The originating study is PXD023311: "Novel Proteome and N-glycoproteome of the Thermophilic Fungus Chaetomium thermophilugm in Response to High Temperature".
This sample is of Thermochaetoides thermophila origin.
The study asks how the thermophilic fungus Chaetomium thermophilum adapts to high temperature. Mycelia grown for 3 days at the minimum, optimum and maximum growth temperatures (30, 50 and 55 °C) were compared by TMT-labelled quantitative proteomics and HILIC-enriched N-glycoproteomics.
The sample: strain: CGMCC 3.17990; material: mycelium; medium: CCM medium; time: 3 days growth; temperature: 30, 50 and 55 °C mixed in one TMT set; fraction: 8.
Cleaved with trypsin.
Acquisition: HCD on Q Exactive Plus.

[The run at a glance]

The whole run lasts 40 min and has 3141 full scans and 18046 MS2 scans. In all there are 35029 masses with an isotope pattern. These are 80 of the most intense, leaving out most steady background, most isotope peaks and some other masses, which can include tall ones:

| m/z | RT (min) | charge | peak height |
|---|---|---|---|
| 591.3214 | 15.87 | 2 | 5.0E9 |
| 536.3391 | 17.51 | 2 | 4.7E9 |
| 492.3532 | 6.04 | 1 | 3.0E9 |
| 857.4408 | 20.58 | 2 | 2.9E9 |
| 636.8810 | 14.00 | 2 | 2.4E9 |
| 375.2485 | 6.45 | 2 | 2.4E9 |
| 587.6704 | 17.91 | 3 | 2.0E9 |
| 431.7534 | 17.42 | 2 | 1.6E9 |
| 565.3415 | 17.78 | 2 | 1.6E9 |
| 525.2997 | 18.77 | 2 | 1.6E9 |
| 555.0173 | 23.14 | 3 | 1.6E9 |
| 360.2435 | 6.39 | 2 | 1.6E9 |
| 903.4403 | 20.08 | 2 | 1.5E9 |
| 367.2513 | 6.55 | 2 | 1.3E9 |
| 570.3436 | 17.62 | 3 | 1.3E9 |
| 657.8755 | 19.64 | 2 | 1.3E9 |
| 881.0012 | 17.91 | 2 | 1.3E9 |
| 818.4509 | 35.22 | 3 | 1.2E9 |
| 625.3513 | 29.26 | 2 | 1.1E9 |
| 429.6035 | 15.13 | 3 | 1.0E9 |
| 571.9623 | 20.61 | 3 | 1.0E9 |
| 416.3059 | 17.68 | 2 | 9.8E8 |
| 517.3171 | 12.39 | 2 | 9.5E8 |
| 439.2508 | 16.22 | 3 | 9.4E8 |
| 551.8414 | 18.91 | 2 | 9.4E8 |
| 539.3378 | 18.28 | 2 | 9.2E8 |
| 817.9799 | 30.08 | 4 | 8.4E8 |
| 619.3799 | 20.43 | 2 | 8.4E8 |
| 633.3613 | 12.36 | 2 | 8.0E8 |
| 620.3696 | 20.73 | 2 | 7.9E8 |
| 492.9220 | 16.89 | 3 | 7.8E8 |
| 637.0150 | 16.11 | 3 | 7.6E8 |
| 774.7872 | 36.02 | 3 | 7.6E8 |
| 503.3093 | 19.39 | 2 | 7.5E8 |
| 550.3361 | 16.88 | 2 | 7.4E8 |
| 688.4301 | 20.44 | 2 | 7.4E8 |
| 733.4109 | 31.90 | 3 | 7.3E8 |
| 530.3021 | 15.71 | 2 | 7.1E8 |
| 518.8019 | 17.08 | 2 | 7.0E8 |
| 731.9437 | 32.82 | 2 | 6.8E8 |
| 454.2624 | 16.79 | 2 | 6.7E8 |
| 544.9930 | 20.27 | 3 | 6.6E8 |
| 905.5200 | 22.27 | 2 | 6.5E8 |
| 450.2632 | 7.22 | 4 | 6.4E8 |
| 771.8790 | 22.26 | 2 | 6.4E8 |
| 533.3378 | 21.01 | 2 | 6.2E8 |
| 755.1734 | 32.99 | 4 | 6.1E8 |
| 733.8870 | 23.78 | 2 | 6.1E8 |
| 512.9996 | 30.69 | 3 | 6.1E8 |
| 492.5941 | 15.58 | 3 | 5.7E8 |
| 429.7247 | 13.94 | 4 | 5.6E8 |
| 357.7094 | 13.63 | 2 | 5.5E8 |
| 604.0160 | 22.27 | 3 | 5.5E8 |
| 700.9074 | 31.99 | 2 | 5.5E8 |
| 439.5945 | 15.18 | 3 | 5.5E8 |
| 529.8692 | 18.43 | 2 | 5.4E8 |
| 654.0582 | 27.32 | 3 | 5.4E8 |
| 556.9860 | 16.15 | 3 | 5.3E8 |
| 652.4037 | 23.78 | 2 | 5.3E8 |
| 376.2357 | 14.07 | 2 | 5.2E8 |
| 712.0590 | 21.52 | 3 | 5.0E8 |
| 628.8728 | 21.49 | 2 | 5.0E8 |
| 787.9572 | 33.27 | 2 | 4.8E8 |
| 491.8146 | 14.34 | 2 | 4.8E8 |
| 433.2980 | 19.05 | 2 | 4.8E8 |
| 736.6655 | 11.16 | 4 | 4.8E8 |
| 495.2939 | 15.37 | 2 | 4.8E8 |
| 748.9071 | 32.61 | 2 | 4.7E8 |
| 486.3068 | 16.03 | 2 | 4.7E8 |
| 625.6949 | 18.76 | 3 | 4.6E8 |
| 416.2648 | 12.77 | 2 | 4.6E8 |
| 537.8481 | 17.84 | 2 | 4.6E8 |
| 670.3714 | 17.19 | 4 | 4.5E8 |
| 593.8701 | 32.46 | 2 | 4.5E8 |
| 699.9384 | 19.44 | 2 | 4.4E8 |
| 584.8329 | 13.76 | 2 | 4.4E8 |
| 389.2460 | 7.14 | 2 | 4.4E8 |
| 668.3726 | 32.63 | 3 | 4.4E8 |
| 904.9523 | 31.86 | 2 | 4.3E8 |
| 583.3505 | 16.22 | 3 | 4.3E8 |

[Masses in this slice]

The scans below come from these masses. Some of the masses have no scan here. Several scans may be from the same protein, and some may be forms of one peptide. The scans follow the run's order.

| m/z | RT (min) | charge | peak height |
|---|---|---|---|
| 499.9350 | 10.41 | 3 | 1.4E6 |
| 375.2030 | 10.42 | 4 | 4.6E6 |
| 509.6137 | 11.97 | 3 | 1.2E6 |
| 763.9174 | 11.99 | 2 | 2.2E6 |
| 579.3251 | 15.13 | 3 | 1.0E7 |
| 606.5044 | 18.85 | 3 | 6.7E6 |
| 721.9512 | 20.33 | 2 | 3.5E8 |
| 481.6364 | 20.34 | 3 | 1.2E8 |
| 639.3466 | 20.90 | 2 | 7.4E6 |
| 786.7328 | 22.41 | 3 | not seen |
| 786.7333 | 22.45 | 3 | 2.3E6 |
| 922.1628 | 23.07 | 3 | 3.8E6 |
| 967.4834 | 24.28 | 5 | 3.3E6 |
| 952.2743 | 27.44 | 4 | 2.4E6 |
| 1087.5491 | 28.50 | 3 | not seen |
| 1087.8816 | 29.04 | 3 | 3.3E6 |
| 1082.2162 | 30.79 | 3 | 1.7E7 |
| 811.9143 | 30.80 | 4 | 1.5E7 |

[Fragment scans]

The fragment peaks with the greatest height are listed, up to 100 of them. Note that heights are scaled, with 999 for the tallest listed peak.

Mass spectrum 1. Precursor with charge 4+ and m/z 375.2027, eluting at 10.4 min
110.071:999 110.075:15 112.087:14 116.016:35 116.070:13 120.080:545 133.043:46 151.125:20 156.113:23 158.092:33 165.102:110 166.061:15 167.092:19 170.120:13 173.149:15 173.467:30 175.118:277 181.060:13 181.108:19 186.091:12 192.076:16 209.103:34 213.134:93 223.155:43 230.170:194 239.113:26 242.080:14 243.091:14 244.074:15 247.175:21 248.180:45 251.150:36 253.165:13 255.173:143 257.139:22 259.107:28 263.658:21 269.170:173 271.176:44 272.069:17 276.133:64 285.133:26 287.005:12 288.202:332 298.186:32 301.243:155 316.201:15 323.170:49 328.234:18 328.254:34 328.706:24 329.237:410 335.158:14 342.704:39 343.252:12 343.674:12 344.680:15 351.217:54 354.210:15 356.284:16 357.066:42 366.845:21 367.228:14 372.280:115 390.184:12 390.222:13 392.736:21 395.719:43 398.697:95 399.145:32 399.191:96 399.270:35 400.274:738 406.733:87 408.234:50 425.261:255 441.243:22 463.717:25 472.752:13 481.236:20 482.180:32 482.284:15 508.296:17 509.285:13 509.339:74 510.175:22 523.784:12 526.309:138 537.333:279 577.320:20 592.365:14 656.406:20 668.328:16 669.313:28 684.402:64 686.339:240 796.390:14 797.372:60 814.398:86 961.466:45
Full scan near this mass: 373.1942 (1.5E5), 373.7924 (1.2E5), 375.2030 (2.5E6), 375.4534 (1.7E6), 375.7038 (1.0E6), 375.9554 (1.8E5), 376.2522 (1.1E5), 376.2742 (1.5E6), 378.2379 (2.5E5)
Peak identities:
| m/z | ion |
|---|---|
| 175.12 | y1 |
| 288.20 | y2 |
| 425.26 | y3 |
| 213.13 | y3(2+) |
| 526.31 | y4 |
| 263.66 | y4(2+) |
| 686.34 | y5 |
| 343.67 | y5(2+) |
| 814.40 | y6 |
| 961.47 | y7 |
| 481.24 | y7(2+) |
| 366.85 | y8(3+) |
| 329.24 | b1 |
| 400.27 | b2 |
| 537.33 | b3 |
| 269.17 | b3(2+) |
| 684.40 | b4 |
| 342.70 | b4(2+) |
| 406.73 | b5(2+) |
| 158.09 | y1-17 |
| 271.18 | y2-17 |
| 408.23 | y3-17 |
| 508.30 | y4-18 |
| 509.29 | y4-17 |
| 668.33 | y5-18 |
| 669.31 | y5-17 |
| 335.16 | y5-17(2+) |
| 796.39 | y6-18 |
| 797.37 | y6-17 |
| 398.70 | y6-18(2+) |
| 399.19 | y6-17(2+) |
| 301.24 | a1 |
| 372.28 | a2 |
| 509.34 | a3 |
| 656.41 | a4 |
| 181.11 | int(AH-28) |
| 209.10 | int(AH) |
| 223.16 | int(HI-28) |
| 239.11 | int(TH) |
| 251.15 | int(HI) |
| 257.14 | int(HF-28) |
| 276.13 | int(FQ) |
| 285.13 | int(HF) |
| 399.15 | int(C[Carbamidomethyl]TH) |
| 110.07 | immonium H |
| 112.09 | immonium R-17 |
| 120.08 | immonium F |
| 133.04 | immonium C(cam) |
| 230.17 | intact tag |
Sequences that fit: {"[TMT6plex]-VAHFQC[Carbamidomethyl]THIR": 0.99}
Protein: carnosine N-methyltransferase (CTHT_0068100, G0SGZ4, Chaetomium thermophilum)

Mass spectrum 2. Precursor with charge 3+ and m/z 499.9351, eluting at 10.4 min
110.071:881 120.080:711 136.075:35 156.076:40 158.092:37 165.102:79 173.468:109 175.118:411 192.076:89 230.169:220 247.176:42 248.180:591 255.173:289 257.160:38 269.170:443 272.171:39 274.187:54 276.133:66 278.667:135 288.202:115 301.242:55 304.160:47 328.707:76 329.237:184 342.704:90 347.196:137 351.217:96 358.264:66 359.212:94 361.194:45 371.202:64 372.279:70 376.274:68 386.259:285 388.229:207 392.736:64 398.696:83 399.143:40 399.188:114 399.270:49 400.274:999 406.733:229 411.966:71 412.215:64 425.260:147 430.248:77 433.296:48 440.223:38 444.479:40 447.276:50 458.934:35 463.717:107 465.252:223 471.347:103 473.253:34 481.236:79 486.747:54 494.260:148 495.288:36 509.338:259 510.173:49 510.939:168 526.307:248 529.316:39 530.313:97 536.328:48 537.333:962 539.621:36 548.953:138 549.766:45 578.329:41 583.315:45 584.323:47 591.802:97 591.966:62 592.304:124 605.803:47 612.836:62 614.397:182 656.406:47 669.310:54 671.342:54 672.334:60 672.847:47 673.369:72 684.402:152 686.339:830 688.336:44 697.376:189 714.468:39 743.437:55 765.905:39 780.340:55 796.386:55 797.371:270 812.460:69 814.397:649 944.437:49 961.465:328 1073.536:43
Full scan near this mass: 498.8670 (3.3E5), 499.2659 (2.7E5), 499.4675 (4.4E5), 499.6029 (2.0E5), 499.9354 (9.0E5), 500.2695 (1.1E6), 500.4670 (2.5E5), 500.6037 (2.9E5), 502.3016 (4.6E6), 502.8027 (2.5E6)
Same neutral mass as scan 1, at another charge and at about the same time. Recurring here: scan 1's y1, y2, y3, y4, y5, y6, y7 and y7(2+).
Peak identities:
| m/z | ion |
|---|---|
| 175.12 | y1 |
| 288.20 | y2 |
| 425.26 | y3 |
| 526.31 | y4 |
| 686.34 | y5 |
| 814.40 | y6 |
| 961.47 | y7 |
| 481.24 | y7(2+) |
| 549.77 | y8(2+) |
| 329.24 | b1 |
| 400.27 | b2 |
| 537.33 | b3 |
| 269.17 | b3(2+) |
| 684.40 | b4 |
| 342.70 | b4(2+) |
| 812.46 | b5 |
| 406.73 | b5(2+) |
| 486.75 | b6(2+) |
| 1073.54 | b7 |
| 605.80 | b8(2+) |
| 158.09 | y1-17 |
| 669.31 | y5-17 |
| 796.39 | y6-18 |
| 797.37 | y6-17 |
| 398.70 | y6-18(2+) |
| 399.19 | y6-17(2+) |
| 944.44 | y7-17 |
| 301.24 | a1 |
| 372.28 | a2 |
| 509.34 | a3 |
| 656.41 | a4 |
| 494.26 | precursor-17(3+) |
| 276.13 | int(FQ) |
| 399.14 | int(C[Carbamidomethyl]TH) |
| 110.07 | immonium H |
| 120.08 | immonium F |
| 230.17 | intact tag |
Sequences that fit: {"[TMT6plex]-VAHFQC[Carbamidomethyl]THIR": 0.99}
Protein: carnosine N-methyltransferase (CTHT_0068100, G0SGZ4, Chaetomium thermophilum)

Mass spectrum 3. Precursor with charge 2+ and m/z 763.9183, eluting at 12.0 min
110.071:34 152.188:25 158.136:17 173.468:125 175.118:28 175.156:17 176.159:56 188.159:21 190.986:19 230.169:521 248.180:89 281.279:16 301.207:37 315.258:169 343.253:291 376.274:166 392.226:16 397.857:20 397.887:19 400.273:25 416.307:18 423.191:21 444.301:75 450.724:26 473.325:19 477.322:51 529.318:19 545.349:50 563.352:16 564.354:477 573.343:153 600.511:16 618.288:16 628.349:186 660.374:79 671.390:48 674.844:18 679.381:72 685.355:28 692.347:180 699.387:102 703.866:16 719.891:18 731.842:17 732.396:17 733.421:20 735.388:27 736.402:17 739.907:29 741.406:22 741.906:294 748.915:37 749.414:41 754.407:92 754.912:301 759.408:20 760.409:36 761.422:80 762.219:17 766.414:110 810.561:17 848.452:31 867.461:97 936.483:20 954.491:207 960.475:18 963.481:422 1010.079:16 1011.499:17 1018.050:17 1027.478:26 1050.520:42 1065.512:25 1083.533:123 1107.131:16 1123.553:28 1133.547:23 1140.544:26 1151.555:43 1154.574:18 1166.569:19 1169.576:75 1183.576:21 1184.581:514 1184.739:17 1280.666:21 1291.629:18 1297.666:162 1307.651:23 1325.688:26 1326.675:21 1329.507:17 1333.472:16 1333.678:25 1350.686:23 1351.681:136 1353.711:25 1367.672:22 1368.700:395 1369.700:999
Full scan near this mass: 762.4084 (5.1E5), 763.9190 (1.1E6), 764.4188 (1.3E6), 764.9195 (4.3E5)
Peak identities:
| m/z | ion |
|---|---|
| 376.27 | y1 |
| 477.32 | y2 |
| 564.35 | y3 |
| 679.38 | y4 |
| 766.41 | y5 |
| 867.46 | y6 |
| 954.49 | y7 |
| 1083.53 | y8 |
| 1184.58 | y9 |
| 343.25 | b1 |
| 444.30 | b2 |
| 573.34 | b3 |
| 660.37 | b4 |
| 761.42 | b5 |
| 848.45 | b6 |
| 963.48 | b7 |
| 1050.52 | b8 |
| 1151.56 | b9 |
| 936.48 | y7-18 |
| 1166.57 | y9-18 |
| 1133.55 | b9-18 |
| 315.26 | a1 |
| 416.31 | a2 |
| 545.35 | a3 |
| 754.91 | precursor-18(2+) |
| 230.17 | intact tag |
Sequences that fit: {"[TMT6plex]-ITESTSDSTK[TMT6plex]": 0.99}
Protein: Serine-threonine rich protein (CTHT_0037230, G0S7W5, Chaetomium thermophilum)

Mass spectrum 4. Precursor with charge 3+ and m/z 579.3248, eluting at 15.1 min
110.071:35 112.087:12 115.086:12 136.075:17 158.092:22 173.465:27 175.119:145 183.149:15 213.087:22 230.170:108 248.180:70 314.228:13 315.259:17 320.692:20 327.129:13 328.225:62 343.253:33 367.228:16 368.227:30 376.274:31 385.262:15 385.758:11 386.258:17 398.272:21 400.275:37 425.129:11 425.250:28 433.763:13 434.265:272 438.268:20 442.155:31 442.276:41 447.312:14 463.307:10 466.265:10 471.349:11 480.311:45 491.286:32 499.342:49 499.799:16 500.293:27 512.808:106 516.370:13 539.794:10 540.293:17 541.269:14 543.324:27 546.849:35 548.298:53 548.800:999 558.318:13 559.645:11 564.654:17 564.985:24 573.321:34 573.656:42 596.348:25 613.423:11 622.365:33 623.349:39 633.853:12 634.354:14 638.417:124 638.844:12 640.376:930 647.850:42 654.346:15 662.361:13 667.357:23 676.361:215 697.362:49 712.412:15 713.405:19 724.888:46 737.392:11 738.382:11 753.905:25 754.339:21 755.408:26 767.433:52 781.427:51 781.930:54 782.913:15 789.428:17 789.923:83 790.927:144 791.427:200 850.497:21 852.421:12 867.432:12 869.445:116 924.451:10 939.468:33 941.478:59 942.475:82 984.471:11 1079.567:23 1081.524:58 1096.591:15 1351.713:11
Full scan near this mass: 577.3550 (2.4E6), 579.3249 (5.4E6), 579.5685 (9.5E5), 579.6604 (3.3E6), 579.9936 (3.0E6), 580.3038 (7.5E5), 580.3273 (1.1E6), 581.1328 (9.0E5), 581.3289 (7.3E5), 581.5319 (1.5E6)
Peak identities:
| m/z | ion |
|---|---|
| 175.12 | y1 |
| 442.28 | y4 |
| 543.32 | y5 |
| 640.38 | y6 |
| 320.69 | y6(2+) |
| 755.41 | y7 |
| 869.45 | y8 |
| 984.47 | y9 |
| 1081.52 | y10 |
| 541.27 | y10(2+) |
| 697.36 | y13(2+) |
| 343.25 | b1 |
| 400.28 | b2 |
| 499.34 | b3 |
| 328.23 | b4(2+) |
| 434.27 | b6(2+) |
| 491.29 | b7(2+) |
| 1096.59 | b8 |
| 548.80 | b8(2+) |
| 647.85 | b10(2+) |
| 1351.71 | b11 |
| 676.36 | b11(2+) |
| 724.89 | b12(2+) |
| 781.43 | b13(2+) |
| 158.09 | y1-17 |
| 368.23 | y3-17 |
| 425.25 | y4-17 |
| 622.37 | y6-18 |
| 623.35 | y6-17 |
| 737.39 | y7-18 |
| 738.38 | y7-17 |
| 852.42 | y8-17 |
| 638.42 | b4-17 |
| 850.50 | b6-17 |
| 1079.57 | b8-17 |
| 539.79 | b8-18(2+) |
| 638.84 | b10-18(2+) |
| 667.36 | b11-18(2+) |
| 315.26 | a1 |
| 471.35 | a3 |
| 573.32 | precursor-18(3+) |
| 213.09 | int(PD) |
| 327.13 | int(PDN) |
| 442.16 | int(PDND) |
| 466.27 | int(PTGPL) |
| 112.09 | immonium R-17 |
| 230.17 | intact tag |
| 573.66 | precursor-18(3+) M+1 |
| 781.93 | b13(2+) M+1 |
Sequences that fit: {"[TMT6plex]-IGVRPDNDPTGPLR": 0.99}
Protein: carnosine N-methyltransferase (CTHT_0068100, G0SGZ4, Chaetomium thermophilum)

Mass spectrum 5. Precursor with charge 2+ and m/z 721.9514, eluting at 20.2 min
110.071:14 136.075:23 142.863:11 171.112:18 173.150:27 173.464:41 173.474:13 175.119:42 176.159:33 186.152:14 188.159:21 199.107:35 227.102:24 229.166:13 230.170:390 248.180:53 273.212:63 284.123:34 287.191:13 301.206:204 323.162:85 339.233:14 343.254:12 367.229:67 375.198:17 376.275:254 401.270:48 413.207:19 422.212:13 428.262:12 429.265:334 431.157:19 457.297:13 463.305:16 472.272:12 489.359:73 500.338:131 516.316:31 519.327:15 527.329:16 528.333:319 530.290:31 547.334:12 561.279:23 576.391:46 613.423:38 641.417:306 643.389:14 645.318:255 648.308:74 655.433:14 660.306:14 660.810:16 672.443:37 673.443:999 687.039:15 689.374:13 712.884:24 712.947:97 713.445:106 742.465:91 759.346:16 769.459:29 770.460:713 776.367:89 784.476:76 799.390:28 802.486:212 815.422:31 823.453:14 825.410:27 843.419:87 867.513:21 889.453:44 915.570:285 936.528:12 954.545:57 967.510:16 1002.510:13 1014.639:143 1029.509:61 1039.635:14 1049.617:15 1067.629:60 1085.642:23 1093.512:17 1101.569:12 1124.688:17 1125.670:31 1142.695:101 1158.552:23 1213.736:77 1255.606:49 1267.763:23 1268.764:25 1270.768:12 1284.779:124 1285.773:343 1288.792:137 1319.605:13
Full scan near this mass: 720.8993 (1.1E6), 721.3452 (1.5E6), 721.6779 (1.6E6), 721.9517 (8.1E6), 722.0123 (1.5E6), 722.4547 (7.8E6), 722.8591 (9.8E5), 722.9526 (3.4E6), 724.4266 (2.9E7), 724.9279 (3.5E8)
Peak identities:
| m/z | ion |
|---|---|
| 376.28 | y1 |
| 489.36 | y2 |
| 576.39 | y3 |
| 673.44 | y4 |
| 802.49 | y5 |
| 915.57 | y6 |
| 1014.64 | y7 |
| 1142.70 | y8 |
| 301.21 | b1 |
| 429.27 | b2 |
| 528.33 | b3 |
| 641.42 | b4 |
| 770.46 | b5 |
| 867.51 | b6 |
| 954.55 | b7 |
| 1067.63 | b8 |
| 655.43 | y4-18 |
| 784.48 | y5-18 |
| 1124.69 | y8-18 |
| 1125.67 | y8-17 |
| 936.53 | b7-18 |
| 1049.62 | b8-18 |
| 273.21 | a1 |
| 401.27 | a2 |
| 500.34 | a3 |
| 613.42 | a4 |
| 742.47 | a5 |
| 1039.64 | a8 |
| 712.95 | precursor-18(2+) |
| 713.45 | precursor-17(2+) |
| 199.11 | int(EP-28) |
| 227.10 | int(EP) |
| 230.17 | intact tag |
Sequences that fit: {"[TMT6plex]-AQVLEPSLK[TMT6plex]": 0.99}
Protein: inositol-3-phosphate synthase (CTHT_0052500, G0SDP4, Chaetomium thermophilum)
Likely co-fragmented peptide: [TMT6plex]-HYDPTPEGM[Oxidation]IQSWAER, 3+, precursor 721.34. Ions: y1 175.12, y3 375.20, b2 530.29, y4 561.28, b3 645.32, y5 648.31, y6 776.37, b5 843.42, y7 889.45, y9 1093.51, y11 1319.61

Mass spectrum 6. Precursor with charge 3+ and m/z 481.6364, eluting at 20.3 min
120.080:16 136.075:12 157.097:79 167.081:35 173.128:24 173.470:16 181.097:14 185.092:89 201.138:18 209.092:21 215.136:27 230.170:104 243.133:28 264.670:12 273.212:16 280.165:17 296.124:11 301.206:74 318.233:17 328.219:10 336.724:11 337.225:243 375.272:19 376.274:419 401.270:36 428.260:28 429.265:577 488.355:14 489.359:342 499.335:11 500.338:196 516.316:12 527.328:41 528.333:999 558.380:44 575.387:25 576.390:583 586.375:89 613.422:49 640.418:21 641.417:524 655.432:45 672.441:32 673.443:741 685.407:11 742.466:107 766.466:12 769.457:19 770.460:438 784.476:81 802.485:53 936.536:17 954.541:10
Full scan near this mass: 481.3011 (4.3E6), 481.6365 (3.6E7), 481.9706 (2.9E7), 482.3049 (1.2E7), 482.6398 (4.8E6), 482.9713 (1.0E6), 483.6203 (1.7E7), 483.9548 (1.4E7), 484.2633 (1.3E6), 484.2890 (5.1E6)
Same neutral mass as scan 5, at another charge and at about the same time. The peaks in common include that scan's b4, b5, b7, y1, y2, y3, y4 and y5.
Peak identities:
| m/z | ion |
|---|---|
| 376.27 | y1 |
| 489.36 | y2 |
| 576.39 | y3 |
| 673.44 | y4 |
| 337.23 | y4(2+) |
| 802.49 | y5 |
| 301.21 | b1 |
| 429.27 | b2 |
| 528.33 | b3 |
| 641.42 | b4 |
| 770.46 | b5 |
| 954.54 | b7 |
| 558.38 | y3-18 |
| 655.43 | y4-18 |
| 328.22 | y4-18(2+) |
| 784.48 | y5-18 |
| 936.54 | b7-18 |
| 273.21 | a1 |
| 401.27 | a2 |
| 500.34 | a3 |
| 613.42 | a4 |
| 742.47 | a5 |
| 157.10 | int(PS-28) |
| 167.08 | int(PS-18) |
| 185.09 | int(PS) |
| 215.14 | int(LE-28) |
| 243.13 | int(LE) |
| 230.17 | intact tag |
Sequences that fit: {"[TMT6plex]-AQVLEPSLK[TMT6plex]": 0.99}
Protein: inositol-3-phosphate synthase (CTHT_0052500, G0SDP4, Chaetomium thermophilum)

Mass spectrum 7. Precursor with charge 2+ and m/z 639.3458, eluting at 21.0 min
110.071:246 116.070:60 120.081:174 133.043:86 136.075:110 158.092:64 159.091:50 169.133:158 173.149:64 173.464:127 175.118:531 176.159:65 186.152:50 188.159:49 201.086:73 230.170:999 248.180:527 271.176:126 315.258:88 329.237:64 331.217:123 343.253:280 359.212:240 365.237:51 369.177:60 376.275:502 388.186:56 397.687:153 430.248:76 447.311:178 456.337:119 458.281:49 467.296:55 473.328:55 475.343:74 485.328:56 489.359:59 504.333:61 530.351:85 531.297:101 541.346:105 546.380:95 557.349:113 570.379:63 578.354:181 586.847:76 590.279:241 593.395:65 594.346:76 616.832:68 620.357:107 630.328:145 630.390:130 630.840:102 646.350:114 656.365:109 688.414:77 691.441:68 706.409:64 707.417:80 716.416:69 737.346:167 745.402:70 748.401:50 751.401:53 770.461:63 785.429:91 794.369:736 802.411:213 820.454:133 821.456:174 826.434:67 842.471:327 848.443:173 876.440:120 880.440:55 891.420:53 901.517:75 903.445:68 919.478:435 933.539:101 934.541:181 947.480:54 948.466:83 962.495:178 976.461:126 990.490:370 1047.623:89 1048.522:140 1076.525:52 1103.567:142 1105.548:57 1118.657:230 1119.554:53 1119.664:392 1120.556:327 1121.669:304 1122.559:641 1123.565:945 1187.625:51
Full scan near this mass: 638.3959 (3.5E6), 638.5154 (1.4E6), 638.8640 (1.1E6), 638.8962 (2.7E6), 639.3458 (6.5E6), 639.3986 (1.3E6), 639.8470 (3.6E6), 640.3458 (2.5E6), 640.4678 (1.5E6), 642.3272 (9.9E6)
Peak identities:
| m/z | ion |
|---|---|
| 175.12 | y1 |
| 541.35 | y5 |
| 271.18 | y5(2+) |
| 688.41 | y6 |
| 848.44 | y7 |
| 919.48 | y8 |
| 359.21 | b1 |
| 430.25 | b2 |
| 590.28 | b3 |
| 737.35 | b4 |
| 794.37 | b5 |
| 891.42 | b6 |
| 990.49 | b7 |
| 1103.57 | b8 |
| 158.09 | y1-17 |
| 467.30 | y4-17 |
| 331.22 | a1 |
| 962.50 | a7 |
| 120.08 | immonium F |
| 133.04 | immonium C(cam) |
| 230.17 | intact tag |
Sequences that fit: {"[TMT6plex]-EAC[Carbamidomethyl]FGPVLR": 0.99}
Protein: carnosine N-methyltransferase (CTHT_0068100, G0SGZ4, Chaetomium thermophilum)
Likely co-fragmented peptide: [TMT6plex]-LINC[Carbamidomethyl]GLK[TMT6plex], 2+, precursor 638.39. Ions: y1 376.28, b2 456.34, y2 489.36, y3 546.38, b3 570.38, y4 706.41, y5 820.45, y6 933.54

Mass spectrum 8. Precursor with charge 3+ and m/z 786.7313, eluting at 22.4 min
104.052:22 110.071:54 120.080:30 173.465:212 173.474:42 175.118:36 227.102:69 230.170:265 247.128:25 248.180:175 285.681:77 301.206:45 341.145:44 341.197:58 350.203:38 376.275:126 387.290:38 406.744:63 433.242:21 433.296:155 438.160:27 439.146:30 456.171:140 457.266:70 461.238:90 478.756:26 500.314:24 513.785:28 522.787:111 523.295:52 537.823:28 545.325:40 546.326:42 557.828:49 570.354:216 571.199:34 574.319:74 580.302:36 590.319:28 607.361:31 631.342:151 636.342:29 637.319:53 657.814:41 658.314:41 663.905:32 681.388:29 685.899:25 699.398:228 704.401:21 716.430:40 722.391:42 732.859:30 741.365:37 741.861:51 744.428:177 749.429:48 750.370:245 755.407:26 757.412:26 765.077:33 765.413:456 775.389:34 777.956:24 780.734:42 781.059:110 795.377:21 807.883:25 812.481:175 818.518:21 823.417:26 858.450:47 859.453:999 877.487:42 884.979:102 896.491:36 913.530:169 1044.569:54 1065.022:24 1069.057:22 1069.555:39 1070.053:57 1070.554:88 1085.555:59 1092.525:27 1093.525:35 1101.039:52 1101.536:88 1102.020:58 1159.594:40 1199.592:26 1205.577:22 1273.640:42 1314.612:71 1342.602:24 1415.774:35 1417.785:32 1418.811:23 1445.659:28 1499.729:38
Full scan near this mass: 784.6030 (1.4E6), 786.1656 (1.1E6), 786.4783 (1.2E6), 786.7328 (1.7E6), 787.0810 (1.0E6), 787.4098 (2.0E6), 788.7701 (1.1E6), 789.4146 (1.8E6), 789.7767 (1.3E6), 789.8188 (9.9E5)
Peak identities:
| m/z | ion |
|---|---|
| 376.28 | y1 |
| 570.35 | y2 |
| 285.68 | y2(2+) |
| 699.40 | y3 |
| 350.20 | y3(2+) |
| 812.48 | y4 |
| 406.74 | y4(2+) |
| 913.53 | y5 |
| 457.27 | y5(2+) |
| 1044.57 | y6 |
| 522.79 | y6(2+) |
| 1159.59 | y7 |
| 580.30 | y7(2+) |
| 1273.64 | y8 |
| 637.32 | y8(2+) |
| 1499.73 | y10 |
| 750.37 | y10(2+) |
| 807.88 | y11(2+) |
| 301.21 | b1 |
| 461.24 | b2 |
| 574.32 | b3 |
| 631.34 | b4 |
| 744.43 | b5 |
| 859.45 | b6 |
| 1085.56 | b8 |
| 1199.59 | b9 |
| 1314.61 | b10 |
| 1445.66 | b11 |
| 681.39 | y3-18 |
| 341.20 | y3-18(2+) |
| 513.79 | y6-18(2+) |
| 741.37 | y10-18(2+) |
| 741.86 | y10-17(2+) |
| 433.24 | a2 |
| 546.33 | a3 |
| 716.43 | a5 |
| 780.73 | precursor-18(3+) |
| 781.06 | precursor-17(3+) |
| 227.10 | int(PE) |
| 341.15 | int(PEN) |
| 456.17 | int(DPEN) |
| 104.05 | immonium M |
| 110.07 | immonium H |
| 230.17 | intact tag |
Sequences that fit: {"[TMT6plex]-AC[Carbamidomethyl]LGLDPENDMTLEH[Carbamidomethyl]K[TMT6plex]": 0.90}
Protein: inositol-3-phosphate synthase (CTHT_0052500, G0SDP4, Chaetomium thermophilum)

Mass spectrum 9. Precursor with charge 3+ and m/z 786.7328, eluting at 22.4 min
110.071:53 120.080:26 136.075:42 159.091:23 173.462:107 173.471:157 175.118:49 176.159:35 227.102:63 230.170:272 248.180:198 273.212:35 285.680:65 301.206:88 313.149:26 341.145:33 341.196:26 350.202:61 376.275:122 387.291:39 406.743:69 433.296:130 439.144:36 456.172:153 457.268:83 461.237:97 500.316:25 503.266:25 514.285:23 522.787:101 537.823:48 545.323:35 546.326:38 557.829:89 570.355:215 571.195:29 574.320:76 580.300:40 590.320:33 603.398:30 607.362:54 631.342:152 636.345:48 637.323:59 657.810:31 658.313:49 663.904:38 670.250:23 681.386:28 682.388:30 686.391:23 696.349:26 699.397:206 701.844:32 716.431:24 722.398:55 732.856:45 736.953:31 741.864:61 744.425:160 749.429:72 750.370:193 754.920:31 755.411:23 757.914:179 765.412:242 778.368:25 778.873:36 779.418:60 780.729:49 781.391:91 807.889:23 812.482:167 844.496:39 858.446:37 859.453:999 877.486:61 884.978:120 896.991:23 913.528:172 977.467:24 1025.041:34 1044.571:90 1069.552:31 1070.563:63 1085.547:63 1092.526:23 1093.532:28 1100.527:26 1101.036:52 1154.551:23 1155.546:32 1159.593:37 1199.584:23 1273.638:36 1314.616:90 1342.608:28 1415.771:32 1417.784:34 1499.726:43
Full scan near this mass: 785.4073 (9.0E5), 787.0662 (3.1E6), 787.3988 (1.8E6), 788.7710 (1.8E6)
The same precursor as scan 8 and at about the same time. Recurring here: scan 8's y6(2+), y7, y7(2+), y8, y8(2+), y10, y10(2+) and y11(2+).
Peak identities:
| m/z | ion |
|---|---|
| 376.28 | y1 |
| 570.36 | y2 |
| 285.68 | y2(2+) |
| 699.40 | y3 |
| 350.20 | y3(2+) |
| 812.48 | y4 |
| 406.74 | y4(2+) |
| 913.53 | y5 |
| 457.27 | y5(2+) |
| 1044.57 | y6 |
| 522.79 | y6(2+) |
| 1159.59 | y7 |
| 580.30 | y7(2+) |
| 1273.64 | y8 |
| 637.32 | y8(2+) |
| 701.84 | y9(2+) |
| 1499.73 | y10 |
| 750.37 | y10(2+) |
| 807.89 | y11(2+) |
| 301.21 | b1 |
| 461.24 | b2 |
| 574.32 | b3 |
| 631.34 | b4 |
| 744.43 | b5 |
| 859.45 | b6 |
| 1085.55 | b8 |
| 1199.58 | b9 |
| 1314.62 | b10 |
| 681.39 | y3-18 |
| 341.20 | y3-18(2+) |
| 273.21 | a1 |
| 546.33 | a3 |
| 716.43 | a5 |
| 780.73 | precursor-18(3+) |
| 227.10 | int(PE) |
| 341.15 | int(PEN) |
| 456.17 | int(DPEN) |
| 110.07 | immonium H |
| 230.17 | intact tag |
Sequences that fit: {"[TMT6plex]-AC[Carbamidomethyl]LGLDPENDMTLEH[Carbamidomethyl]K[TMT6plex]": 0.90}
Protein: inositol-3-phosphate synthase (CTHT_0052500, G0SDP4, Chaetomium thermophilum)

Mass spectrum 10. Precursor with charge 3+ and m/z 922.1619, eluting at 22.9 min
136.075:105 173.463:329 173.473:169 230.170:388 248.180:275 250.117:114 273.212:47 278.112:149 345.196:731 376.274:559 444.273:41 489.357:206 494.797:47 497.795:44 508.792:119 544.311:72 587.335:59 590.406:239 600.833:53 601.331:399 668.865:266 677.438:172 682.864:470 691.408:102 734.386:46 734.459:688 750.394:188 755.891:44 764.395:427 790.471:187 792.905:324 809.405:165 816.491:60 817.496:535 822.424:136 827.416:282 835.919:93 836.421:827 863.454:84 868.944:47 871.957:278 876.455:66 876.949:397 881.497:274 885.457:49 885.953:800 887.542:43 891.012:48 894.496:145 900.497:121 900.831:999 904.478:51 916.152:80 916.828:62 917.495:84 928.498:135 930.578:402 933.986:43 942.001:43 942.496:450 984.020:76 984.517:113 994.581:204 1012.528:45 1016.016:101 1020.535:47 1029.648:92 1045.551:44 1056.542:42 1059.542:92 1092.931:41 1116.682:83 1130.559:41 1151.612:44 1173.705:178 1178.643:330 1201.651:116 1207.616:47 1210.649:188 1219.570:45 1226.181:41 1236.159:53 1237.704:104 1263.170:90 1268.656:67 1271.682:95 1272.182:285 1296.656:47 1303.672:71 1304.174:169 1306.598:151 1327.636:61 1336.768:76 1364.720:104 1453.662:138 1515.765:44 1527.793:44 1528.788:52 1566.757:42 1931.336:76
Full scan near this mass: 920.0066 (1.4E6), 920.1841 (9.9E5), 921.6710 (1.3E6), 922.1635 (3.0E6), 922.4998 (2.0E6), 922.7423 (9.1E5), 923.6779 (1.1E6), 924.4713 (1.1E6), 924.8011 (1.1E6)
Peak identities:
| m/z | ion |
|---|---|
| 376.27 | y1 |
| 489.36 | y2 |
| 590.41 | y3 |
| 677.44 | y4 |
| 734.46 | y5 |
| 881.50 | y6 |
| 994.58 | y7 |
| 497.80 | y7(2+) |
| 1237.70 | y10 |
| 1210.65 | y18(2+) |
| 345.20 | b1 |
| 887.54 | b4 |
| 444.27 | b4(2+) |
| 508.79 | b5(2+) |
| 544.31 | b6(2+) |
| 1201.65 | b7 |
| 601.33 | b7(2+) |
| 1364.72 | b8 |
| 682.86 | b8(2+) |
| 1527.79 | b9 |
| 764.40 | b9(2+) |
| 792.91 | b10(2+) |
| 836.42 | b11(2+) |
| 885.95 | b12(2+) |
| 942.50 | b13(2+) |
| 1016.02 | b14(2+) |
| 817.50 | y6-64 |
| 930.58 | y7-64 |
| 1029.65 | y8-64 |
| 1116.68 | y9-64 |
| 1173.71 | y10-64 |
| 1336.77 | y11-64 |
| 1178.64 | y18-64(2+) |
| 755.89 | b9-17(2+) |
| 827.42 | b11-18(2+) |
| 876.95 | b12-18(2+) |
| 933.99 | b13-17(2+) |
| 900.83 | precursor-64(3+) |
| 916.15 | precursor-18(3+) |
| 250.12 | int(NY-28) |
| 278.11 | int(NY) |
| 136.08 | immonium Y |
| 230.17 | intact tag |
| 1528.79 | b9 M+1 |
Sequences that fit: {"[TMT6plex]-N[Deamidated]GK[TMT6plex]QEANYYGSVIM[Oxidation]GSTIK[TMT6plex]": 0.99}
Protein: inositol-3-phosphate synthase (CTHT_0052500, G0SDP4, Chaetomium thermophilum)

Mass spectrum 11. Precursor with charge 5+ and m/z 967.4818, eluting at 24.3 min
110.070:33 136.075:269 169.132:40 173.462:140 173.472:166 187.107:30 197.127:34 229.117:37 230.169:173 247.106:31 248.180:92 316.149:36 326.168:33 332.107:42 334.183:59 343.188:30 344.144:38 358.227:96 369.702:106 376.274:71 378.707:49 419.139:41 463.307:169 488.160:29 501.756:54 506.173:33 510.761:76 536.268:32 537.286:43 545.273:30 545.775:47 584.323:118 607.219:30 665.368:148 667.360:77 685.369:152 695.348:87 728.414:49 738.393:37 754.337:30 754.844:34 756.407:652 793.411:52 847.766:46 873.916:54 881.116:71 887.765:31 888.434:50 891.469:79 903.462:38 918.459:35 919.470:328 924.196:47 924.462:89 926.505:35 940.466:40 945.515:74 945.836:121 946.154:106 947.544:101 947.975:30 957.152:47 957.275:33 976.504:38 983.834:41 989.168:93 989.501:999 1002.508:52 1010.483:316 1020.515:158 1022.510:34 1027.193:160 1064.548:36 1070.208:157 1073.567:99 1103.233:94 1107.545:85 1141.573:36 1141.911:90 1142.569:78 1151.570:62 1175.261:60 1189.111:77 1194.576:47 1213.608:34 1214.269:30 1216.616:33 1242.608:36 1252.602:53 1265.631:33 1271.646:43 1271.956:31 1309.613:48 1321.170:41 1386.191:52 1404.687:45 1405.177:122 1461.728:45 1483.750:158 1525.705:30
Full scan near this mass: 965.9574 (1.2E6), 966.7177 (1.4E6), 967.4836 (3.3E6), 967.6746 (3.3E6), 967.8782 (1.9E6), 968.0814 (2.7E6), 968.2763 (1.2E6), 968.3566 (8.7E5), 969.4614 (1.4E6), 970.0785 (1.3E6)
Peak identities:
| m/z | ion |
|---|---|
| 376.27 | y1 |
| 463.31 | y2 |
| 665.37 | y4 |
| 976.50 | y7 |
| 1073.57 | y8 |
| 537.29 | y8(2+) |
| 695.35 | y10(2+) |
| 1010.48 | y15(2+) |
| 1189.11 | y16(2+) |
| 1321.17 | y18(2+) |
| 881.12 | y18(3+) |
| 957.15 | y20(3+) |
| 1483.75 | y21(2+) |
| 989.50 | y21(3+) |
| 1027.19 | y22(3+) |
| 1070.21 | y23(3+) |
| 1103.23 | y24(3+) |
| 1141.57 | y25(3+) |
| 1175.26 | y26(3+) |
| 1213.61 | y27(3+) |
| 1242.61 | y28(3+) |
| 358.23 | b2 |
| 584.32 | b4 |
| 685.37 | b5 |
| 756.41 | b6 |
| 919.47 | b7 |
| 1020.52 | b8 |
| 1107.55 | b9 |
| 1194.58 | b10 |
| 1309.61 | b11 |
| 667.36 | b5-18 |
| 738.39 | b6-18 |
| 1002.51 | b8-18 |
| 728.41 | a6 |
| 891.47 | a7 |
| 169.13 | int(PV-28) |
| 197.13 | int(PV) |
| 229.12 | int(VE) |
| 316.15 | int(TDV) |
| 326.17 | int(PVE) |
| 332.11 | int(DTD) |
| 344.14 | int(DVE) |
| 419.14 | int(SDTD) |
| 136.08 | immonium Y |
| 230.17 | intact tag |
| 1141.91 | y25(3+) M+1 |
Sequences that fit: {"[TMT6plex]-GAPETAYTSSDTDVEIPVETYK[TMT6plex]PQFEEC[Carbamidomethyl]RPPVDSDSK[TMT6plex] picked at isotope +1": 0.99}
Protein: Serine-threonine rich protein (CTHT_0037230, G0S7W5, Chaetomium thermophilum)

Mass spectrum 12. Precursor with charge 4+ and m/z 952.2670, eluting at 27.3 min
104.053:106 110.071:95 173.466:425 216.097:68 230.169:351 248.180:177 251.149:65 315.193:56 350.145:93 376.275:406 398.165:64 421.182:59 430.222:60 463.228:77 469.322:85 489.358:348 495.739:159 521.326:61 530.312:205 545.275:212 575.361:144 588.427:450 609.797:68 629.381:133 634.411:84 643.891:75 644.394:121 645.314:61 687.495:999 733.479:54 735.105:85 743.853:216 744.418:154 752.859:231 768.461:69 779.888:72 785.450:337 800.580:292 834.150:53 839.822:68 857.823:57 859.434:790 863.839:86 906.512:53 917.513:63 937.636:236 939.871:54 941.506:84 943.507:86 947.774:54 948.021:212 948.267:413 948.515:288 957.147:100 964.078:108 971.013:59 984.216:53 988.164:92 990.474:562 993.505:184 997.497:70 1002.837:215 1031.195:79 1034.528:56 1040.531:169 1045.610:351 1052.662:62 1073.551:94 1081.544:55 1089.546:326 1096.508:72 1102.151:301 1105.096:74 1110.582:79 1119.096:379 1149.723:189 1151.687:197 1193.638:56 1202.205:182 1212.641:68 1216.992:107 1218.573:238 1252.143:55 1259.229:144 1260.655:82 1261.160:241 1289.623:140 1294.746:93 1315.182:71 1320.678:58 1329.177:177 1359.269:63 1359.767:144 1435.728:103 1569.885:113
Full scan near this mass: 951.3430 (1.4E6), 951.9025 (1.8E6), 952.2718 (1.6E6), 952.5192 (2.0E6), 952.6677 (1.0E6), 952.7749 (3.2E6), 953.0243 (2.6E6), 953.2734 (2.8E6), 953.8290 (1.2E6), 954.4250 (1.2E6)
Peak identities:
| m/z | ion |
|---|---|
| 376.28 | y1 |
| 489.36 | y2 |
| 588.43 | y3 |
| 687.50 | y4 |
| 800.58 | y5 |
| 937.64 | y6 |
| 469.32 | y6(2+) |
| 1052.66 | y7 |
| 1149.72 | y8 |
| 575.36 | y8(2+) |
| 643.89 | y9(2+) |
| 1569.89 | y12 |
| 785.45 | y12(2+) |
| 964.08 | y13(2+) |
| 1045.61 | y14(2+) |
| 1102.15 | y15(2+) |
| 735.11 | y15(3+) |
| 1151.69 | y16(2+) |
| 1202.21 | y17(2+) |
| 1259.23 | y18(2+) |
| 839.82 | y18(3+) |
| 1294.75 | y19(2+) |
| 1359.27 | y20(2+) |
| 906.51 | y20(3+) |
| 530.31 | b3 |
| 629.38 | b4 |
| 859.43 | b6 |
| 990.47 | b7 |
| 1089.55 | b8 |
| 1289.62 | b10 |
| 1119.10 | b16(2+) |
| 1260.66 | b19(2+) |
| 1329.18 | b20(2+) |
| 957.15 | b22(3+) |
| 1002.84 | b23(3+) |
| 1040.53 | b24(3+) |
| 1073.55 | b25(3+) |
| 1110.58 | b16-17(2+) |
| 1252.14 | b19-17(2+) |
| 1320.68 | b20-17(2+) |
| 947.77 | precursor-18(4+) |
| 948.02 | precursor-17(4+) |
| 216.10 | int(NT) |
| 251.15 | int(HI) |
| 350.15 | int(HPD) |
| 421.18 | int(PGEH) |
| 463.23 | int(PDHI) |
| 521.33 | int(YK[TMT6plex]) |
| 634.41 | int(LYK[TMT6plex]) |
| 733.48 | int(VLYK[TMT6plex]) |
| 104.05 | immonium M |
| 110.07 | immonium H |
| 230.17 | intact tag |
| 948.27 | precursor-17(4+) M+1 |
| 948.52 | precursor-17(4+) M+2 |
| 1261.16 | b19(2+) M+1 |
| 1359.77 | y20(2+) M+1 |
Sequences that fit: {"[TMT6plex]-SNVVDDMVEANTVLYK[TMT6plex]PGEHPDHIVVIK[TMT6plex]": 0.90}
Protein: inositol-3-phosphate synthase (CTHT_0052500, G0SDP4, Chaetomium thermophilum)

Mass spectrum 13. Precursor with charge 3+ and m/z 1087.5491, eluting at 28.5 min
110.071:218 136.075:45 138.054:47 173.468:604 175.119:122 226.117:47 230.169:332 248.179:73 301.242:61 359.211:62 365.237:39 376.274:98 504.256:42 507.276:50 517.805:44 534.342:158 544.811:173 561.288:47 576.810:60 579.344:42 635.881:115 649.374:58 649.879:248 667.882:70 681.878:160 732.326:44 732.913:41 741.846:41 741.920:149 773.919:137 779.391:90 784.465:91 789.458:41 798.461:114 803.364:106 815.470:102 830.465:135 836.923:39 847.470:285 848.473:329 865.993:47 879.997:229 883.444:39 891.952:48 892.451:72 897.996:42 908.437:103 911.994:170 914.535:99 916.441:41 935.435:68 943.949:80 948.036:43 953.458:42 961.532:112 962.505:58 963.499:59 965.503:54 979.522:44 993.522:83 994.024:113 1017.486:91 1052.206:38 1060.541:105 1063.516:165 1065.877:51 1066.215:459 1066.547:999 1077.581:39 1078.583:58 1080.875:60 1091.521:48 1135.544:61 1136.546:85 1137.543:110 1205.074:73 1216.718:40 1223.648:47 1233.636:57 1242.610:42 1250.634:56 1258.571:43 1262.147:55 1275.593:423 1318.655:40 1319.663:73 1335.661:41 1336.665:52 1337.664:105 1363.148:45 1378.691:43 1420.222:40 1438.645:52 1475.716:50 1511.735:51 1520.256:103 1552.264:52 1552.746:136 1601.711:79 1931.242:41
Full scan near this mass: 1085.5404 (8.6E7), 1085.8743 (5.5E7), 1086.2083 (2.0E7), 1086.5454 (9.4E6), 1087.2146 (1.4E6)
Peak identities:
| m/z | ion |
|---|---|
| 175.12 | y1 |
| 732.33 | y6 |
| 803.36 | y7 |
| 916.44 | y8 |
| 1063.52 | y9 |
| 1275.59 | y11 |
| 1438.65 | y12 |
| 1601.71 | y13 |
| 1233.64 | y19(2+) |
| 359.21 | b1 |
| 561.29 | b3 |
| 576.81 | b6(2+) |
| 681.88 | b8(2+) |
| 773.92 | b10(2+) |
| 830.47 | b11(2+) |
| 911.99 | b12(2+) |
| 993.52 | b13(2+) |
| 1258.57 | y11-17 |
| 1066.22 | precursor-64(3+) |
| 136.08 | immonium Y |
| 230.17 | intact tag |
| 994.02 | b13(2+) M+1 |
| 1066.55 | precursor-64(3+) M+1 |
Sequences that fit: {"[TMT6plex]-EMASM[Oxidation]K[TMT6plex]PLPSIYYPDFIAANQEDR": 0.95}
Protein: inositol-3-phosphate synthase (CTHT_0052500, G0SDP4, Chaetomium thermophilum)

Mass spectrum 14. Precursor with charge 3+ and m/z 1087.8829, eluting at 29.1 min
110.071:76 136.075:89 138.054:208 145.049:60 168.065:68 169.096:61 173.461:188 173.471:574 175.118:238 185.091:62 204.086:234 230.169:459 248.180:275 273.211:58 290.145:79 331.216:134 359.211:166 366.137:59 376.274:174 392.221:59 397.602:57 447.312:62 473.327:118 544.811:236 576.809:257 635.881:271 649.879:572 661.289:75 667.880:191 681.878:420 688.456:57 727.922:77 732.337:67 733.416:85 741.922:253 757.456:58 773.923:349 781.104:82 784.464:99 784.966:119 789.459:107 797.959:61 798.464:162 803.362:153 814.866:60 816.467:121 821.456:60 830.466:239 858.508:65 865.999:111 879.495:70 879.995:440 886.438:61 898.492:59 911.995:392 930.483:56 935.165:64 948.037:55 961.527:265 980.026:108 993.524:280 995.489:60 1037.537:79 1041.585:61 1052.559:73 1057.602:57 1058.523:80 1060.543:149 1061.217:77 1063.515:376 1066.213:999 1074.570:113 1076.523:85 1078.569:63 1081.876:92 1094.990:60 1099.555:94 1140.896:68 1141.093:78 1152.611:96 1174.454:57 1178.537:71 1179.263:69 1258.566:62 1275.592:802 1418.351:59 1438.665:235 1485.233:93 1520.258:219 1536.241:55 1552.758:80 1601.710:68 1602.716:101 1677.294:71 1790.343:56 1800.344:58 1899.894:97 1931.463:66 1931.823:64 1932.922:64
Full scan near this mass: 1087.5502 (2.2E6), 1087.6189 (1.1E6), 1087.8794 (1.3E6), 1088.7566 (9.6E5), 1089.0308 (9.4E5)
Peak identities:
| m/z | ion |
|---|---|
| 175.12 | y1 |
| 290.15 | y2 |
| 661.29 | y5 |
| 803.36 | y7 |
| 1063.52 | y9 |
| 1178.54 | y10 |
| 1275.59 | y11 |
| 1438.67 | y12 |
| 1601.71 | y13 |
| 359.21 | b1 |
| 1152.61 | b6 |
| 576.81 | b6(2+) |
| 681.88 | b8(2+) |
| 773.92 | b10(2+) |
| 830.47 | b11(2+) |
| 912.00 | b12(2+) |
| 993.52 | b13(2+) |
| 1099.56 | b15(2+) |
| 1258.57 | y11-17 |
| 821.46 | b11-18(2+) |
| 331.22 | a1 |
| 1066.21 | precursor-64(3+) |
| 1081.88 | precursor-17(3+) |
| 136.08 | immonium Y |
| 230.17 | intact tag |
| 1602.72 | y13 M+1 |
Sequences that fit: {"[TMT6plex]-EM[Oxidation]ASMK[TMT6plex]PLPSIYYPDFIAANQEDR picked at isotope +1": 0.65, "[TMT6plex]-EMASM[Oxidation]K[TMT6plex]PLPSIYYPDFIAANQEDR picked at isotope +1": 0.35}
Same sequence; the site is what is uncertain.
Protein: inositol-3-phosphate synthase (CTHT_0052500, G0SDP4, Chaetomium thermophilum)

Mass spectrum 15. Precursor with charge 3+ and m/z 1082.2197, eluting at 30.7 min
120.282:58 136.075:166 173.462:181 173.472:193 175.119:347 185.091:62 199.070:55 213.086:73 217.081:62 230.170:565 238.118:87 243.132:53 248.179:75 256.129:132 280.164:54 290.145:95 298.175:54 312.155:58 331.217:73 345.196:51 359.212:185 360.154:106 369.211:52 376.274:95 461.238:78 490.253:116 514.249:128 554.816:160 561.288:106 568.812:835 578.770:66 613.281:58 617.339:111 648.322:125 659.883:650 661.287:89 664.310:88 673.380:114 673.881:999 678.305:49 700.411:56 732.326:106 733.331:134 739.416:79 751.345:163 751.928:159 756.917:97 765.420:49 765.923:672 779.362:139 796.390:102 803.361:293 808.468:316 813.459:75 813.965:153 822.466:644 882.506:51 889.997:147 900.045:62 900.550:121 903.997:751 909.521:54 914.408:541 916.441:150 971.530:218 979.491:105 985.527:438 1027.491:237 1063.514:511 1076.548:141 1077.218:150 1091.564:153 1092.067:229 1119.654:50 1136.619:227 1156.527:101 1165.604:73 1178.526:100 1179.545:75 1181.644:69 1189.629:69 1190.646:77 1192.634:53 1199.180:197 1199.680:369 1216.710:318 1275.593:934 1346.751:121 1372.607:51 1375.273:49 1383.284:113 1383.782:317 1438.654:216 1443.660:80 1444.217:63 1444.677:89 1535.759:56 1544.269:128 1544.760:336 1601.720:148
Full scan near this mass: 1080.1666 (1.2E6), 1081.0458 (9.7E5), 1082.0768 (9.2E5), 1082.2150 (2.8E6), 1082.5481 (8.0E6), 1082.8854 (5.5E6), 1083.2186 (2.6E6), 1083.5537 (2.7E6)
Compared with scan 13, the neutral mass is about 15.99 Da lighter. Shared peaks include scan 13's y1, y6, y7, y8, y9, y11, y12 and y13. Moved by the same mass, divided by the ion's charge: scan 13's b6(2+) to 568.81, b8(2+) to 673.88, b10(2+) to 765.92, b11(2+) to 822.47, b12(2+) to 904.00.
Peak identities:
| m/z | ion |
|---|---|
| 175.12 | y1 |
| 290.15 | y2 |
| 661.29 | y5 |
| 732.33 | y6 |
| 803.36 | y7 |
| 916.44 | y8 |
| 1063.51 | y9 |
| 1275.59 | y11 |
| 1438.65 | y12 |
| 1601.72 | y13 |
| 359.21 | b1 |
| 490.25 | b2 |
| 561.29 | b3 |
| 648.32 | b4 |
| 779.36 | b5 |
| 1136.62 | b6 |
| 568.81 | b6(2+) |
| 617.34 | b7(2+) |
| 1346.75 | b8 |
| 673.88 | b8(2+) |
| 765.92 | b10(2+) |
| 822.47 | b11(2+) |
| 904.00 | b12(2+) |
| 985.53 | b13(2+) |
| 1091.56 | b15(2+) |
| 1535.76 | b23(2+) |
| 756.92 | b10-18(2+) |
| 813.46 | b11-18(2+) |
| 331.22 | a1 |
| 1076.55 | precursor-17(3+) |
| 185.09 | int(PS) |
| 213.09 | int(PD) |
| 280.16 | int(LPS-18) |
| 298.18 | int(LPS) |
| 360.15 | int(PDF) |
| 461.24 | int(PSIY) |
| 136.08 | immonium Y |
| 230.17 | intact tag |
| 1092.07 | b15(2+) M+1 |
Sequences that fit: {"[TMT6plex]-EMASMK[TMT6plex]PLPSIYYPDFIAANQEDR": 0.99}
Protein: inositol-3-phosphate synthase (CTHT_0052500, G0SDP4, Chaetomium thermophilum)

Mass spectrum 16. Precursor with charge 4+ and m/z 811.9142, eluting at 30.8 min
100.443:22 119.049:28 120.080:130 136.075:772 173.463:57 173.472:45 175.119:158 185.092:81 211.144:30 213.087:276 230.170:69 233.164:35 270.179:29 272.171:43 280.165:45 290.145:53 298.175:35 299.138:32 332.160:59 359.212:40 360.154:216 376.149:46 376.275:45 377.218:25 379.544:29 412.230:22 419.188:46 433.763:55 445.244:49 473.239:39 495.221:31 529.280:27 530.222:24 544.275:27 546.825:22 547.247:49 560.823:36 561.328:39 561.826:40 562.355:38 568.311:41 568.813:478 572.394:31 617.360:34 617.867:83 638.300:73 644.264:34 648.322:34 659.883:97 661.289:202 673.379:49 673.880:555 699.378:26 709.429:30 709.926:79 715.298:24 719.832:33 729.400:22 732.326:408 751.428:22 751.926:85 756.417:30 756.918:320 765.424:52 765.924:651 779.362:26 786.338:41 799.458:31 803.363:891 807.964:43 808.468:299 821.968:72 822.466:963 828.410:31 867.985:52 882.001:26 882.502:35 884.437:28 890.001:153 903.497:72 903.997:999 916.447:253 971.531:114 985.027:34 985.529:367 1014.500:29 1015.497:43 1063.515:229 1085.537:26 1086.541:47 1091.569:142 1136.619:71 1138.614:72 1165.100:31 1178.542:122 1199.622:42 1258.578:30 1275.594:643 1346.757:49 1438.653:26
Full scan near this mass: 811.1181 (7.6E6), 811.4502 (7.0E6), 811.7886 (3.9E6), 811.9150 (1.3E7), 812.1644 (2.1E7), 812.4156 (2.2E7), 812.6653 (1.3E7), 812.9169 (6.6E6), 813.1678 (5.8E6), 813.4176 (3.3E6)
The same neutral mass as scan 15, at another charge and at about the same time. Recurring here: scan 15's y2, y5, y6, y7, y8, y9, y11 and y12.
Peak identities:
| m/z | ion |
|---|---|
| 175.12 | y1 |
| 290.15 | y2 |
| 419.19 | y3 |
| 547.25 | y4 |
| 661.29 | y5 |
| 732.33 | y6 |
| 803.36 | y7 |
| 916.45 | y8 |
| 1063.52 | y9 |
| 1178.54 | y10 |
| 1275.59 | y11 |
| 638.30 | y11(2+) |
| 1438.65 | y12 |
| 719.83 | y12(2+) |
| 359.21 | b1 |
| 648.32 | b4 |
| 779.36 | b5 |
| 1136.62 | b6 |
| 568.81 | b6(2+) |
| 1346.76 | b8 |
| 673.88 | b8(2+) |
| 765.92 | b10(2+) |
| 822.47 | b11(2+) |
| 904.00 | b12(2+) |
| 985.53 | b13(2+) |
| 1091.57 | b15(2+) |
| 1165.10 | b16(2+) |
| 530.22 | y4-17 |
| 644.26 | y5-17 |
| 715.30 | y6-17 |
| 786.34 | y7-17 |
| 1258.58 | y11-17 |
| 756.92 | b10-18(2+) |
| 185.09 | int(PS) |
| 211.14 | int(PL) |
| 213.09 | int(PD) |
| 280.17 | int(LPS-18) |
| 298.18 | int(LPS) |
| 360.15 | int(PDF) |
| 376.15 | int(YPD) |
| 473.24 | int(PDFI) |
| 544.28 | int(PDFIA) |
| 120.08 | immonium F |
| 136.08 | immonium Y |
| 230.17 | intact tag |
Sequences that fit: {"[TMT6plex]-EMASMK[TMT6plex]PLPSIYYPDFIAANQEDR": 0.99}
Protein: inositol-3-phosphate synthase (CTHT_0052500, G0SDP4, Chaetomium thermophilum)

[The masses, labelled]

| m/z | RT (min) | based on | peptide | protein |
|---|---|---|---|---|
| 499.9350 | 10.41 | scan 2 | [TMT6plex]-VAHFQC[Carbamidomethyl]THIR | carnosine N-methyltransferase (G0SGZ4) |
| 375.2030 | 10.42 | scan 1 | [TMT6plex]-VAHFQC[Carbamidomethyl]THIR | carnosine N-methyltransferase (G0SGZ4) |
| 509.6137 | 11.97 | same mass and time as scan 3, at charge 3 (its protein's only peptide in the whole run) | [TMT6plex]-ITESTSDSTK[TMT6plex] | Serine-threonine rich protein (G0S7W5) (rests on one peptide) |
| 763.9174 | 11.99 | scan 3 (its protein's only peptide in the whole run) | [TMT6plex]-ITESTSDSTK[TMT6plex] | Serine-threonine rich protein (G0S7W5) (rests on one peptide) |
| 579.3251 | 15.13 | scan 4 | [TMT6plex]-IGVRPDNDPTGPLR | carnosine N-methyltransferase (G0SGZ4) |
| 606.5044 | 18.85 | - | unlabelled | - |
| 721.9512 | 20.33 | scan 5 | [TMT6plex]-AQVLEPSLK[TMT6plex] | inositol-3-phosphate synthase (G0SDP4) |
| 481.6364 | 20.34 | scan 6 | [TMT6plex]-AQVLEPSLK[TMT6plex] | inositol-3-phosphate synthase (G0SDP4) |
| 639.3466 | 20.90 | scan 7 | [TMT6plex]-EAC[Carbamidomethyl]FGPVLR | carnosine N-methyltransferase (G0SGZ4) |
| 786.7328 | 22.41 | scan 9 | [TMT6plex]-AC[Carbamidomethyl]LGLDPENDMTLEH[Carbamidomethyl]K[TMT6plex] | inositol-3-phosphate synthase (G0SDP4) |
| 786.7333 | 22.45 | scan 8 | [TMT6plex]-AC[Carbamidomethyl]LGLDPENDMTLEH[Carbamidomethyl]K[TMT6plex] | inositol-3-phosphate synthase (G0SDP4) |
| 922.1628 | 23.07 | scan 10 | [TMT6plex]-N[Deamidated]GK[TMT6plex]QEANYYGSVIM[Oxidation]GSTIK[TMT6plex] | inositol-3-phosphate synthase (G0SDP4) |
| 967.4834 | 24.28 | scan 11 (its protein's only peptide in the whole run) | [TMT6plex]-GAPETAYTSSDTDVEIPVETYK[TMT6plex]PQFEEC[Carbamidomethyl]RPPVDSDSK[TMT6plex] picked at isotope +1 | Serine-threonine rich protein (G0S7W5) (rests on one peptide) |
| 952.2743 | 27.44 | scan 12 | [TMT6plex]-SNVVDDMVEANTVLYK[TMT6plex]PGEHPDHIVVIK[TMT6plex] | inositol-3-phosphate synthase (G0SDP4) |
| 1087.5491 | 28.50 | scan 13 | [TMT6plex]-EMASM[Oxidation]K[TMT6plex]PLPSIYYPDFIAANQEDR | inositol-3-phosphate synthase (G0SDP4) |
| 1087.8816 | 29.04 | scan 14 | [TMT6plex]-EM[Oxidation]ASMK[TMT6plex]PLPSIYYPDFIAANQEDR picked at isotope +1 (site uncertain) | inositol-3-phosphate synthase (G0SDP4) |
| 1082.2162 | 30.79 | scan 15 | [TMT6plex]-EMASMK[TMT6plex]PLPSIYYPDFIAANQEDR | inositol-3-phosphate synthase (G0SDP4) |
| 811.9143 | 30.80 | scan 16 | [TMT6plex]-EMASMK[TMT6plex]PLPSIYYPDFIAANQEDR | inositol-3-phosphate synthase (G0SDP4) |

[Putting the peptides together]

- Scans 1, 2, 4 and 7: 3 peptides of carnosine N-methyltransferase (CTHT_0068100, G0SGZ4, Chaetomium thermophilum). These scans cover residues 36-45, 98-111 and 148-156 of its 412 residues.
- Scans 3 and 11: 2 peptides of Serine-threonine rich protein (CTHT_0037230, G0S7W5, Chaetomium thermophilum). These scans cover residues 197-233 and 516-525 of its 735 residues.
- Scans 5, 6, 8, 9, 10, 12, 13, 14, 15 and 16: 5 peptides of inositol-3-phosphate synthase (CTHT_0052500, G0SDP4, Chaetomium thermophilum). These scans cover residues 126-144, 190-198, 204-227, 396-423 and 535-550 of its 552 residues.